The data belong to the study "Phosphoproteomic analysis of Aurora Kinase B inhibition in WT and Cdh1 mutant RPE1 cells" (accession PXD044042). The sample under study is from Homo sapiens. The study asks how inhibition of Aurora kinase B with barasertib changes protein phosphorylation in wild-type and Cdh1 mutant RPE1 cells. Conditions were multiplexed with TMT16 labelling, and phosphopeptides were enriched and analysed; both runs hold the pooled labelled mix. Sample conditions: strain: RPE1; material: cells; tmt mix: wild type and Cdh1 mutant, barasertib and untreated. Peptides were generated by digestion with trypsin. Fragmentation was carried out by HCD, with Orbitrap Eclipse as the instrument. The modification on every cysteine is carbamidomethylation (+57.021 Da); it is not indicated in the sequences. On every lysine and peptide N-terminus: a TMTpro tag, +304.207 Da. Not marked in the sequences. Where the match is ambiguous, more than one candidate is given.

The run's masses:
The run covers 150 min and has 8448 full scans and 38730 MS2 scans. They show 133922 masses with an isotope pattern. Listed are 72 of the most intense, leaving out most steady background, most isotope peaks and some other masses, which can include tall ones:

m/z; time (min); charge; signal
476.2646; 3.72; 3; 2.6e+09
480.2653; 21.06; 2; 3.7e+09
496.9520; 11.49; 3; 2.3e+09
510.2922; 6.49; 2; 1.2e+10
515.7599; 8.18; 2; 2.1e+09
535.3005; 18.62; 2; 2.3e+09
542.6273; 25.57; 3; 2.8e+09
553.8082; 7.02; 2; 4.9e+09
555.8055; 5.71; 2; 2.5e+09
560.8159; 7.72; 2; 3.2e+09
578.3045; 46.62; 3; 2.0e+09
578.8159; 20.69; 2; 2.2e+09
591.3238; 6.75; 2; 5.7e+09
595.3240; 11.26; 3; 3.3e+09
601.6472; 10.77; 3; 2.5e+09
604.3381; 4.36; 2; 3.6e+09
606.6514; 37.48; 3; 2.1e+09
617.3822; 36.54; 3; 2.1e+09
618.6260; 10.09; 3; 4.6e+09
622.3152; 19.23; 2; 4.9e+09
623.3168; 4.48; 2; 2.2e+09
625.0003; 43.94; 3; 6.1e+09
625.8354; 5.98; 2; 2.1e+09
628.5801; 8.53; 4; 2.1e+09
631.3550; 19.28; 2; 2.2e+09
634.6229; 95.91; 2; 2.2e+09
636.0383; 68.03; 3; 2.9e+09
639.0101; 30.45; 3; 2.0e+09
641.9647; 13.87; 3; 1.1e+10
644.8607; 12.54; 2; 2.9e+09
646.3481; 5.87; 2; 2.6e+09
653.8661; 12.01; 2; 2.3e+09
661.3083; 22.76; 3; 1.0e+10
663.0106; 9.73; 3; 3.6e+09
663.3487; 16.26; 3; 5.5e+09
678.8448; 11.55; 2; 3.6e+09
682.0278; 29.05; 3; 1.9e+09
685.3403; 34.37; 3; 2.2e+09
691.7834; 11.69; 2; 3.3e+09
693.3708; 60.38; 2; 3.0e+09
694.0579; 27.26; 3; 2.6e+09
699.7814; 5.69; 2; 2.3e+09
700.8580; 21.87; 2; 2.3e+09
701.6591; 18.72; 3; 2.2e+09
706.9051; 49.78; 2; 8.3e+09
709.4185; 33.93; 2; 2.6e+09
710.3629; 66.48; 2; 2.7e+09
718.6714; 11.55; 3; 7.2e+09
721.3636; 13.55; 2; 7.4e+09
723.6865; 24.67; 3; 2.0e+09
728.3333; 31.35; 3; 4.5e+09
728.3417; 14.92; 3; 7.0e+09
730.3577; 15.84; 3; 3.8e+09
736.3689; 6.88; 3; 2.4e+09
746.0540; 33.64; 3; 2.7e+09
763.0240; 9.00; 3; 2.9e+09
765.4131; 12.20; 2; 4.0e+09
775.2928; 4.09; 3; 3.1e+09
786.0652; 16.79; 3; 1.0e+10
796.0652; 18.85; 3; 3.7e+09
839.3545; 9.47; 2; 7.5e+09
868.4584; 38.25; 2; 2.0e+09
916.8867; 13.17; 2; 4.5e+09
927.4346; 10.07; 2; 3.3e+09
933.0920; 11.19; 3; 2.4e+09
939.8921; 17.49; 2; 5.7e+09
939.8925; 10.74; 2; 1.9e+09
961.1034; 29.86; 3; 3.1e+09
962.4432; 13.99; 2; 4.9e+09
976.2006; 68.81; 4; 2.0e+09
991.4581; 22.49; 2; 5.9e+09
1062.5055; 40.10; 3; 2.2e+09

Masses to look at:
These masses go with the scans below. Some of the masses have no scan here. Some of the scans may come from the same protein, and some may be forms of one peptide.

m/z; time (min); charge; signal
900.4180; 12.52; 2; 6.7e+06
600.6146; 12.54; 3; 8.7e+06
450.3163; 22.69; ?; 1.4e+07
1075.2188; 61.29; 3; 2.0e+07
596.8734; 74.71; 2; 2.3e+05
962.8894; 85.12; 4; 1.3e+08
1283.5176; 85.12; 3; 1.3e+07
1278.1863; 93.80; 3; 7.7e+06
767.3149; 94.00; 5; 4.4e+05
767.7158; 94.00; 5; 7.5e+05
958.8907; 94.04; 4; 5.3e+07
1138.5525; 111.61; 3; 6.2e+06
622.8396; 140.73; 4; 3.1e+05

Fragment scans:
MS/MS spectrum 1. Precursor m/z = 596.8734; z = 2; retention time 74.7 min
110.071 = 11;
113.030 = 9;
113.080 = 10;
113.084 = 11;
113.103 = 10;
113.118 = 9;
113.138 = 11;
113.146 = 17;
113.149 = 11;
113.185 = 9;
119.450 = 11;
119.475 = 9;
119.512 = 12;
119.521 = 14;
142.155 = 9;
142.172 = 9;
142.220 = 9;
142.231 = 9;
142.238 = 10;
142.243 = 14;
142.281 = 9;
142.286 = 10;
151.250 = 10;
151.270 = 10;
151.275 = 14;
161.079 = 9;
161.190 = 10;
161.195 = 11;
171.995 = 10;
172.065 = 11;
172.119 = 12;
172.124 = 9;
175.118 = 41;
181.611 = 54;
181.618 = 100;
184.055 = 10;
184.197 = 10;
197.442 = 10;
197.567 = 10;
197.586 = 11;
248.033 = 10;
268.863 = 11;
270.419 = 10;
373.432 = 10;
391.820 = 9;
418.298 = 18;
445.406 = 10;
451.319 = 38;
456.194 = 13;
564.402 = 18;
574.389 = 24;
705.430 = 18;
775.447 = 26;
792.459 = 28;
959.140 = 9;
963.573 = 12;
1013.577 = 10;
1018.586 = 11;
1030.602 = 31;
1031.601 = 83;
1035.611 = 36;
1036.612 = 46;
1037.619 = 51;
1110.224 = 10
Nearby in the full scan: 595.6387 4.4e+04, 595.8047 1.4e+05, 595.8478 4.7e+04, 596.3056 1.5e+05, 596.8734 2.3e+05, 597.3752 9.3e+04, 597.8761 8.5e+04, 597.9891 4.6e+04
Candidate: IGVMSLIR
Certainty: 0.60
Alternative assignments: -
Source protein: Chromodomain-helicase-DNA-binding protein 4 (CHD4, Q14839), if the peptide is right
Peak labels:
* 175.118 = y1
* 792.459 = b5
* 775.447 = y7
* 574.389 = b3
* 418.298 = b1
* 705.430 = b4

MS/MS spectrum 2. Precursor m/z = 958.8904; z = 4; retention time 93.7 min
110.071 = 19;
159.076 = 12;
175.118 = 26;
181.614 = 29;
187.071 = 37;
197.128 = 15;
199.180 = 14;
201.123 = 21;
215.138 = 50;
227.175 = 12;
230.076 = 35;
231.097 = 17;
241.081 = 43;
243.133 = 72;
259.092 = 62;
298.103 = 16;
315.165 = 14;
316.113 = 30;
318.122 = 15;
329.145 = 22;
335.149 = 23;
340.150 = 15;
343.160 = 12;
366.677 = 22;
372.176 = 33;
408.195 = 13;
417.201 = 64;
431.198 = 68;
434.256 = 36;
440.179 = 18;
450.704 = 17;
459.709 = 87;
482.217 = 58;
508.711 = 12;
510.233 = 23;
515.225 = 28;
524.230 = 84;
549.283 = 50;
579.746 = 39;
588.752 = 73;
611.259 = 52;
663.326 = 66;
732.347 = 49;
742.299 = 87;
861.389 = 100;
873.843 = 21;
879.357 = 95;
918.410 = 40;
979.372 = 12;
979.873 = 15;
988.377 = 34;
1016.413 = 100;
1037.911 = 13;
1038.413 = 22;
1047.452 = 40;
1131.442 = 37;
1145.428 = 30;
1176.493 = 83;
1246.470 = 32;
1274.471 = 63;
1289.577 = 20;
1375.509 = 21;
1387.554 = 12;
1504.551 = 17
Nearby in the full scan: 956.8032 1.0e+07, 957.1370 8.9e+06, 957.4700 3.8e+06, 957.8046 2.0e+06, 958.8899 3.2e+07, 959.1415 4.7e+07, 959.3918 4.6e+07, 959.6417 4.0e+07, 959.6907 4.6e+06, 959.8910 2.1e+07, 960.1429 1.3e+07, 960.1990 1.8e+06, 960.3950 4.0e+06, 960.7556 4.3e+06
Candidate: EDNS(+79.97)EGEEILEEVGGDLEEEDDHHMEFCR
Certainty: 0.99
Alternative assignments: -
Source protein: Chromodomain-helicase-DNA-binding protein 4 (CHD4, Q14839)
Peak labels:
* 861.389 = b5-98
* 1016.413 = y7
* 879.357 = y6
* 742.299 = y5
* 1176.493 = b8-98
* 243.133 = internal-EI
* 663.326 = b3
* 1274.471 = b8
* 259.092 = internal-EE
* 482.217 = y3
* 611.259 = y4
* 549.283 = b2
* 215.138 = internal-EI-28
* 732.347 = b4-98
* 241.081 = internal-EE-18
* 918.410 = b6-98
* 1047.452 = b7-98
* 1131.442 = y8
* 187.071 = internal-EG
* 434.256 = b1
* 230.076 = internal-DN
* 988.377 = y16^2
* 372.176 = internal-EEI
* 1246.470 = y9
* 316.113 = internal-EGE
* 1145.428 = b7
* 175.118 = y1
* 335.149 = y2
* 329.145 = internal-VGGD
* 1038.413 = y17^2 13C
* 873.843 = y13^2
* 1375.509 = y10
* 1289.577 = b9-98
* 110.071 = immonium H
* 440.179 = y6^2
* 231.097 = internal-EE-28
* 1504.551 = y11
* 298.103 = internal-EGE-18
* 979.873 = y16-17^2
* 318.122 = y2-17
* 199.180 = internal-IL-28
* 1037.911 = y17^2
* 227.175 = internal-IL
* 343.160 = internal-EVGG
* 508.711 = y7^2
* 1387.554 = b9
* 159.076 = internal-EG-28
* 979.372 = y16-18^2

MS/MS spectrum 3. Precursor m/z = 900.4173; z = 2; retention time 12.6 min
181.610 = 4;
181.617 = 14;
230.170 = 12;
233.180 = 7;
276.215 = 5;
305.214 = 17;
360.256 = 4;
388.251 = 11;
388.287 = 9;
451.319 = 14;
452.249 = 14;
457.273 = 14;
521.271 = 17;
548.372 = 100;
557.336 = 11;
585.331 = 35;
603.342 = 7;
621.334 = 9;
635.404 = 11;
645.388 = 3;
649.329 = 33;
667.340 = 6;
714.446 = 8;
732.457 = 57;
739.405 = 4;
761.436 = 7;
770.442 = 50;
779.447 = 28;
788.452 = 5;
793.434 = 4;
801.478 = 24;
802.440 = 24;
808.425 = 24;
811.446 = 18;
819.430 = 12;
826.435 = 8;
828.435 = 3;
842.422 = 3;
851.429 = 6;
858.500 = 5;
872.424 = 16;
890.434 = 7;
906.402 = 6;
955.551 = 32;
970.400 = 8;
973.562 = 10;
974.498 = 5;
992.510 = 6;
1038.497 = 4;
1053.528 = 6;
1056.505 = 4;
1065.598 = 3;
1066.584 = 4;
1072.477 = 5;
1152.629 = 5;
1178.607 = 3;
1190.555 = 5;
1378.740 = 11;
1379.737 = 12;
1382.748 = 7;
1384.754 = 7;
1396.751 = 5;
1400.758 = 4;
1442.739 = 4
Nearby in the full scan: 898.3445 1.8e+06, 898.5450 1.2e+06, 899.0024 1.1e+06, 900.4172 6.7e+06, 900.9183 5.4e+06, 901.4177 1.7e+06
Candidate: M(+15.99)S(+79.97)QPGS(+79.97)PSPK
Certainty: 0.99
Alternative assignments: -
Source protein: Chromodomain-helicase-DNA-binding protein 4 (CHD4, Q14839)
Peak labels:
* 548.372 = y2
* 732.457 = y4
* 649.329 = b3-98
* 955.551 = y7-98
* 801.478 = y5-98
* 305.214 = intact tag
* 521.271 = b2-98
* 452.249 = b1
* 451.319 = y1
* 635.404 = y3
* 970.400 = b6-98
* 714.446 = y4-18
* 1053.528 = y7
* 851.429 = prec-98^2
* 858.500 = y6-98

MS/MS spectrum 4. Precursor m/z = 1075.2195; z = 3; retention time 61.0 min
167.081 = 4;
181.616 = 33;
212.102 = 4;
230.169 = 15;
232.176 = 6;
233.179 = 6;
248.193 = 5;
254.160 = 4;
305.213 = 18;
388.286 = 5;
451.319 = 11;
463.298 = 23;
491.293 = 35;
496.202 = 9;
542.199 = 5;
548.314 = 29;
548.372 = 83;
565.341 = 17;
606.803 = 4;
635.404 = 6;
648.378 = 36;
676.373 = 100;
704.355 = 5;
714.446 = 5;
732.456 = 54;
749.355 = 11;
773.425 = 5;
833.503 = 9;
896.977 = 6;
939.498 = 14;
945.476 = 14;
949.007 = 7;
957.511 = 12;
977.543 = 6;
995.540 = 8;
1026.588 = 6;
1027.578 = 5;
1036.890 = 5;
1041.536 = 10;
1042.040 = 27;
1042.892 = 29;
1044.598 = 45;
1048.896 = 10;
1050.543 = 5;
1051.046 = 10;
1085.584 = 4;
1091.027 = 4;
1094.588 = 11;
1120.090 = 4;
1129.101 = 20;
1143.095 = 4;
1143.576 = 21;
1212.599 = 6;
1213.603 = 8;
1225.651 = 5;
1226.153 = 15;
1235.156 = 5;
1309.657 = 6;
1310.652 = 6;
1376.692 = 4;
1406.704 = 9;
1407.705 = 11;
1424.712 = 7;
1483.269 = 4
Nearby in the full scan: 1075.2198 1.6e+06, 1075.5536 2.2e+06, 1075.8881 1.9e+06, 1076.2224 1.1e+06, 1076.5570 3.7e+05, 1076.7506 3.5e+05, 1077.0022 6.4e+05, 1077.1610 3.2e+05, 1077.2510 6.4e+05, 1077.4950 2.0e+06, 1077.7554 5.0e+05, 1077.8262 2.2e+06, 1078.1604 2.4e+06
Candidate: WGQPPSPT(+79.97)PVPRPPDADPNTPSPK
Certainty: 0.75
Alternative assignments: WGQPPS(+79.97)PTPVPRPPDADPNTPSPK, probability 0.20
Source protein: Chromodomain-helicase-DNA-binding protein 4 (CHD4, Q14839)
Peak labels for the leading candidate:
* 676.373 = b3
* 548.372 = y2
* 732.456 = y4
* 1044.598 = y7
* 648.378 = a3
* 491.293 = b1
* 548.314 = b2
* 463.298 = a1
* 305.213 = intact tag
* 939.498 = b6-18
* 957.511 = b6
* 451.319 = y1
* 1041.536 = b17-98^2
* 496.202 = internal-PPDAD
* 833.503 = y5
* 635.404 = y3
* 896.977 = y14^2
* 1026.588 = y7-18
* 714.446 = y4-18
* 1027.578 = y7-17
* 1225.651 = y21-98^2
* 773.425 = b4
* 212.102 = internal-PN
* 254.160 = internal-PR

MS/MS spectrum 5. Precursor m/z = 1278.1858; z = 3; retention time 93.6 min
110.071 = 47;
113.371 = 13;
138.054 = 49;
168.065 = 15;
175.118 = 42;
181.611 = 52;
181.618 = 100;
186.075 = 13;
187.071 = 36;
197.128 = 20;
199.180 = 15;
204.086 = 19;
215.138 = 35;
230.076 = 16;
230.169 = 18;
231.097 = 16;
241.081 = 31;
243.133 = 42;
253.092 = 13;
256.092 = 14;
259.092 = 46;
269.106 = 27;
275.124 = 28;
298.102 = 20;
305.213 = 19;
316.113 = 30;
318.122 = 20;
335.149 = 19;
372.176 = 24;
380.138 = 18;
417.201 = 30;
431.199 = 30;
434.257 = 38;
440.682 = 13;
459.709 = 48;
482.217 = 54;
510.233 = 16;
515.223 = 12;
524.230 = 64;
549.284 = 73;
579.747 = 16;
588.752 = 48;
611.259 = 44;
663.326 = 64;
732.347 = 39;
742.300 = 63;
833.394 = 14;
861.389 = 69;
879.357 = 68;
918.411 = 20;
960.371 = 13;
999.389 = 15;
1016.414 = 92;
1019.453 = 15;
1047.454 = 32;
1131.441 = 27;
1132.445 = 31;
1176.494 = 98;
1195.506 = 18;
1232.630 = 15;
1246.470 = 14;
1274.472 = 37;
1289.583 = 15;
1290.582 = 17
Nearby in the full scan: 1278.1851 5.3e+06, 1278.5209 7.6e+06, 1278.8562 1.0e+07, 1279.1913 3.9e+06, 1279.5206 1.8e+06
Same neutral mass as scan 2, in a different charge state and at about the same time. Recurring here: scan 2's y2, y3, y4, y5, y6, y7, y8 and y9.
Candidate: EDNS(+79.97)EGEEILEEVGGDLEEEDDHHMEFCR
Certainty: 0.99
Alternative assignments: -
Source protein: Chromodomain-helicase-DNA-binding protein 4 (CHD4, Q14839)
Peak labels:
* 1176.494 = b8-98
* 1016.414 = y7
* 549.284 = b2
* 861.389 = b5-98
* 879.357 = y6
* 663.326 = b3
* 742.300 = y5
* 482.217 = y3
* 110.071 = immonium H
* 259.092 = internal-EE
* 611.259 = y4
* 175.118 = y1
* 243.133 = internal-EI
* 732.347 = b4-98
* 434.257 = b1
* 1274.472 = b8
* 187.071 = internal-EG
* 215.138 = internal-EI-28
* 1047.454 = b7-98
* 241.081 = internal-EE-18
* 1132.445 = y8 13C
* 316.113 = internal-EGE
* 275.124 = internal-HH
* 269.106 = internal-HM
* 1131.441 = y8
* 372.176 = internal-EEI
* 298.102 = internal-EGE-18
* 918.411 = b6-98
* 318.122 = y2-17
* 305.213 = intact tag
* 335.149 = y2
* 1290.582 = b9-98 13C
* 230.076 = internal-DN
* 231.097 = internal-EE-28
* 1289.583 = b9-98
* 999.389 = y7-17
* 1246.470 = y9
* 253.092 = internal-DH

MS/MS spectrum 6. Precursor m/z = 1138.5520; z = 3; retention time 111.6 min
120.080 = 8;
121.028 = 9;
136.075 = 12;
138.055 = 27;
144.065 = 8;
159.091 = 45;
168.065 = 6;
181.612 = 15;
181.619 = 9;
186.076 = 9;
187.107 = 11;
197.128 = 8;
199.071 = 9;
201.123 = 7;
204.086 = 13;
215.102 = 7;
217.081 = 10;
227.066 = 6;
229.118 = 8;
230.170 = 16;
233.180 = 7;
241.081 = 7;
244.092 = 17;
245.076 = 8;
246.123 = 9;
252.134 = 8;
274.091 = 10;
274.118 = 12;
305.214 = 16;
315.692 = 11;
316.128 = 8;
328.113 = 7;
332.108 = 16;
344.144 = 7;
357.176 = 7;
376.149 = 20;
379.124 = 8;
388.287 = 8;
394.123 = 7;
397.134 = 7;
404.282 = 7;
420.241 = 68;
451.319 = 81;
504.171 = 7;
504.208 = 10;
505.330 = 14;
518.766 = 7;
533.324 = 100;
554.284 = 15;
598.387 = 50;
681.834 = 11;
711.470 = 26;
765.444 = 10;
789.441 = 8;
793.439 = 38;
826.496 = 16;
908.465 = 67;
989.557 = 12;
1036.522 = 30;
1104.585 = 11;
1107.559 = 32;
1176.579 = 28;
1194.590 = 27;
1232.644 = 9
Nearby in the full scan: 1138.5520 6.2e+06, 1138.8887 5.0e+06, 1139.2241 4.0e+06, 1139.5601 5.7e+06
Candidate: DLPYDQASWESEDVEIQDYDLFK
Certainty: 0.99
Alternative assignments: -
Source protein: Chromodomain-helicase-DNA-binding protein 4 (CHD4, Q14839)
Peak labels:
* 533.324 = b2
* 451.319 = y1
* 420.241 = b1
* 908.465 = b5
* 598.387 = y2
* 159.091 = immonium W
* 793.439 = b4
* 1107.559 = b7
* 1036.522 = b6
* 1176.579 = b8-18
* 1194.590 = b8
* 711.470 = y3
* 376.149 = internal-PYD
* 244.092 = internal-DQ
* 305.214 = intact tag
* 826.496 = y4
* 332.108 = internal-SED
* 505.330 = a2
* 136.075 = immonium Y
* 274.118 = internal-SW
* 989.557 = y5
* 187.107 = internal-DV-28
* 1104.585 = y6
* 504.208 = internal-PYDQ
* 765.444 = a4
* 217.081 = internal-ES
* 246.123 = internal-SW-28
* 199.071 = internal-ES-18
* 1232.644 = y7
* 245.076 = internal-ED
* 316.128 = internal-WE
* 120.080 = immonium F
* 229.118 = internal-VE
* 201.123 = internal-VE-28
* 394.123 = internal-DYD
* 357.176 = internal-IQD
* 215.102 = internal-DV
* 344.144 = internal-EDV
* 227.066 = internal-ED-18

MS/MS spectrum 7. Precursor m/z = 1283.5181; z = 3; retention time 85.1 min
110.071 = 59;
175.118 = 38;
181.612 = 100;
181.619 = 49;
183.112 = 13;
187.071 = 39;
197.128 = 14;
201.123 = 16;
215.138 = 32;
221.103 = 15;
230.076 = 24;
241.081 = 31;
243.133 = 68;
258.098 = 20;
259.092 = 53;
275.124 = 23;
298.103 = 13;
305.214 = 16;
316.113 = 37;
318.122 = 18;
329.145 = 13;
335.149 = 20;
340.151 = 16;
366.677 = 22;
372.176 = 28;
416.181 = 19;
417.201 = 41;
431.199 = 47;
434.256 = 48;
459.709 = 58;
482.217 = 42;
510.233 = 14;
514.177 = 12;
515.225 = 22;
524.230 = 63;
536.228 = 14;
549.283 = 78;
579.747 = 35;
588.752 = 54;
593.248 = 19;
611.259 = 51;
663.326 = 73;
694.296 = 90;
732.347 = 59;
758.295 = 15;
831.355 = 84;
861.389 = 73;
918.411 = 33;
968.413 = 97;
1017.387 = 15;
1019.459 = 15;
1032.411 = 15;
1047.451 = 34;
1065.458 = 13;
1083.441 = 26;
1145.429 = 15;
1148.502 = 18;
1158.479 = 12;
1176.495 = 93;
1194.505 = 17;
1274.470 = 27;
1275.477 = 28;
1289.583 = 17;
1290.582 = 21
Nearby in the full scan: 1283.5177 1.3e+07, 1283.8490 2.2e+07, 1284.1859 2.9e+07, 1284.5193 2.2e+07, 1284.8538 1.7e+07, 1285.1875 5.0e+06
Relative to scan 5, this peptide measures about 16.00 Da heavier. Shared peaks include that scan's b1, b2, b3, b8, y1, y2, y3 and y4. Moved by the same mass: scan 5's y5 to 758.295, y7 to 1032.411.
Candidate: EDNS(+79.97)EGEEILEEVGGDLEEEDDHHM(+15.99)EFCR
Certainty: 0.99
Alternative assignments: -
Source protein: Chromodomain-helicase-DNA-binding protein 4 (CHD4, Q14839)
Peak labels:
* 968.413 = y7-64
* 1176.495 = b8-98
* 694.296 = y5-64
* 831.355 = y6-64
* 549.283 = b2
* 663.326 = b3
* 861.389 = b5-98
* 732.347 = b4-98
* 110.071 = immonium H
* 611.259 = y4
* 434.256 = b1
* 482.217 = y3
* 175.118 = y1
* 316.113 = internal-EGE
* 1047.451 = b7-98
* 918.411 = b6-98
* 1275.477 = b8 13C
* 372.176 = internal-EEI
* 1274.470 = b8
* 1083.441 = y8-64
* 230.076 = internal-GGD
* 1290.582 = b9-98 13C
* 335.149 = y2
* 593.248 = y4-18
* 318.122 = y2-17
* 1289.583 = b9-98
* 305.214 = intact tag
* 1032.411 = y7
* 1145.429 = b7
* 758.295 = y5
* 329.145 = internal-VGGD
* 298.103 = internal-EGE-18

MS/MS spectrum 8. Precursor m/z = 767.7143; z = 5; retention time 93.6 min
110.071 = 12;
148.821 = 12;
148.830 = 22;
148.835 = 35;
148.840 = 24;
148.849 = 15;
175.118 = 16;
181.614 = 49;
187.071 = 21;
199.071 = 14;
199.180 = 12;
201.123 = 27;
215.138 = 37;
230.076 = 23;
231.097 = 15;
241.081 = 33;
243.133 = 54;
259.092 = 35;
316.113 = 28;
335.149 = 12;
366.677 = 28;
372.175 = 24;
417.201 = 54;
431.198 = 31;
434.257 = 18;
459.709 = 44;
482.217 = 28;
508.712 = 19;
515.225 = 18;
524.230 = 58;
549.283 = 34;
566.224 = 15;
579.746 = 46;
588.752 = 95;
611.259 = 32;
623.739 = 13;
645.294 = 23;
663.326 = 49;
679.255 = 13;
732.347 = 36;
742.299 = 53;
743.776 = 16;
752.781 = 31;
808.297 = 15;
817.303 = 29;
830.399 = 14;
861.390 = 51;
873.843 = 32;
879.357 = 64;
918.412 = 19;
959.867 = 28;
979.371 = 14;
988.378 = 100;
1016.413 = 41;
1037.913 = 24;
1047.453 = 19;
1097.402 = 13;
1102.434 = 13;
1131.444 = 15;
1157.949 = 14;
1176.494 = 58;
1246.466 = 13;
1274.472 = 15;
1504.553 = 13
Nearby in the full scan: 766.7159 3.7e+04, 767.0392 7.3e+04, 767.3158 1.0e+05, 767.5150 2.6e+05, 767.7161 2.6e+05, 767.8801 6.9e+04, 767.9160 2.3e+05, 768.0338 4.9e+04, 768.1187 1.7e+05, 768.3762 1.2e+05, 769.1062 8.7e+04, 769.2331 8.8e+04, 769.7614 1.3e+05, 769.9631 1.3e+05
Candidate: EDNS(+79.97)EGEEILEEVGGDLEEEDDHHMEFCR isolated at M+2
Certainty: 0.99
Alternative assignments: -
Source protein: Chromodomain-helicase-DNA-binding protein 4 (CHD4, Q14839)
Peak labels:
* 988.378 = y16^2
* 879.357 = y6
* 1176.494 = b8-98
* 243.133 = internal-EI
* 742.299 = y5
* 861.390 = b5-98
* 663.326 = b3
* 1016.413 = y7
* 215.138 = internal-EI-28
* 732.347 = b4-98
* 259.092 = internal-EE
* 549.283 = b2
* 241.081 = internal-EE-18
* 873.843 = y13^2
* 611.259 = y4
* 752.781 = y11^2
* 817.303 = y12^2
* 959.867 = y15^2
* 482.217 = y3
* 316.113 = internal-EGE
* 372.175 = internal-EEI
* 1037.913 = y17^2
* 230.076 = internal-DN
* 187.071 = internal-EG
* 918.412 = b6-98
* 508.712 = y7^2
* 1047.453 = b7-98
* 434.257 = b1
* 175.118 = y1
* 743.776 = y11-18^2
* 1131.444 = y8
* 1274.472 = b8
* 808.297 = y12-18^2
* 566.224 = y8^2
* 231.097 = internal-EE-28
* 979.371 = y16-18^2
* 1157.949 = y19-18^2
* 1102.434 = y18^2
* 679.255 = y10-18^2
* 623.739 = y9^2
* 1504.553 = y11
* 1246.466 = y9
* 110.071 = immonium H
* 335.149 = y2

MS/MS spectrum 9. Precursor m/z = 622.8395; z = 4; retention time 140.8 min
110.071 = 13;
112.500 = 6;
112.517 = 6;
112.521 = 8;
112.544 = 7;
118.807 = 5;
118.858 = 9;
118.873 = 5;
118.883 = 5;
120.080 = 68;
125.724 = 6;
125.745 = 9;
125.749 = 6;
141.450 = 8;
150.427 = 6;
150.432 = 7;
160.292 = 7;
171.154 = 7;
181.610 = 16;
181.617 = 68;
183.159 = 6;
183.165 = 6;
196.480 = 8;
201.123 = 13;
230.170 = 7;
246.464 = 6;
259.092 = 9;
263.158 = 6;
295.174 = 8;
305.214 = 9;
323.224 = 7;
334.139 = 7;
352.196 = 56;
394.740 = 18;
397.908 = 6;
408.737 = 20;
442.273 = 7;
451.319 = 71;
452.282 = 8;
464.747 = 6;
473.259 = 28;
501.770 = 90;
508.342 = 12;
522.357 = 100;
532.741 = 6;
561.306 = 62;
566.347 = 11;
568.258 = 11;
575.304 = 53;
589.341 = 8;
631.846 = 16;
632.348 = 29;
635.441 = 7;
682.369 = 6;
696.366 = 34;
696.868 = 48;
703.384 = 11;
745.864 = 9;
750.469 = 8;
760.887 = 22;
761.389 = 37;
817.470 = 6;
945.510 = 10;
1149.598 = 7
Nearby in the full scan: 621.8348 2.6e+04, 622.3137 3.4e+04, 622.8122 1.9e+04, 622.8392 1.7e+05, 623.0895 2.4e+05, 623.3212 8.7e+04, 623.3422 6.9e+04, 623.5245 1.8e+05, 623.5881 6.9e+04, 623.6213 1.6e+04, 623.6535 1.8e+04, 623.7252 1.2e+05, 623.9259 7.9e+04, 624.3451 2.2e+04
Candidate: FHNLEGFLEEFADIAK
Certainty: 0.99
Alternative assignments: -
Source protein: Chromodomain-helicase-DNA-binding protein 4 (CHD4, Q14839)
Peak labels:
* 522.357 = y2
* 501.770 = b6^2
* 451.319 = y1
* 120.080 = immonium F
* 352.196 = b3^2
* 575.304 = b7^2
* 696.868 = b9^2 13C
* 761.389 = b10^2 13C
* 696.366 = b9^2
* 473.259 = b5^2
* 760.887 = b10^2
* 408.737 = b4^2
* 631.846 = b8^2
* 110.071 = immonium H
* 703.384 = b3
* 945.510 = b5
* 259.092 = internal-EE
* 305.214 = intact tag
* 452.282 = b1
* 750.469 = y4
* 589.341 = b2
* 295.174 = b2^2
* 1149.598 = b7
* 334.139 = internal-EGF
* 635.441 = y3
* 464.747 = b5-17^2

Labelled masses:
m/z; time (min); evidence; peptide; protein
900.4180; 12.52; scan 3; M(+15.99)S(+79.97)QPGS(+79.97)PSPK; CHD4
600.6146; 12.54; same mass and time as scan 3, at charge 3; M(+15.99)S(+79.97)QPGS(+79.97)PSPK; CHD4
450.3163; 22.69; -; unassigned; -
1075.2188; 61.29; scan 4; WGQPPSPT(+79.97)PVPRPPDADPNTPSPK (site uncertain); CHD4
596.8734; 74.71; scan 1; IGVMSLIR (uncertain); CHD4, if the peptide is right
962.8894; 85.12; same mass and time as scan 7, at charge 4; EDNS(+79.97)EGEEILEEVGGDLEEEDDHHM(+15.99)EFCR; CHD4
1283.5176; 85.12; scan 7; EDNS(+79.97)EGEEILEEVGGDLEEEDDHHM(+15.99)EFCR; CHD4
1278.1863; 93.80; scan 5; EDNS(+79.97)EGEEILEEVGGDLEEEDDHHMEFCR; CHD4
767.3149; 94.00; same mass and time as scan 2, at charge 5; EDNS(+79.97)EGEEILEEVGGDLEEEDDHHMEFCR; CHD4
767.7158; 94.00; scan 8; EDNS(+79.97)EGEEILEEVGGDLEEEDDHHMEFCR isolated at M+2; CHD4
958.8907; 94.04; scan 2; EDNS(+79.97)EGEEILEEVGGDLEEEDDHHMEFCR; CHD4
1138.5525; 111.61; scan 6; DLPYDQASWESEDVEIQDYDLFK; CHD4
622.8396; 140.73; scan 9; FHNLEGFLEEFADIAK; CHD4

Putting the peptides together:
- Scans 2, 3, 4, 5, 6, 7, 8 and 9: 5 peptides of Chromodomain-helicase-DNA-binding protein 4 (CHD4, Q14839). These scans cover residues 425-453, 510-533, 646-668, 924-939 and 1530-1539 of its 1912 residues. Scan 1 may belong here too.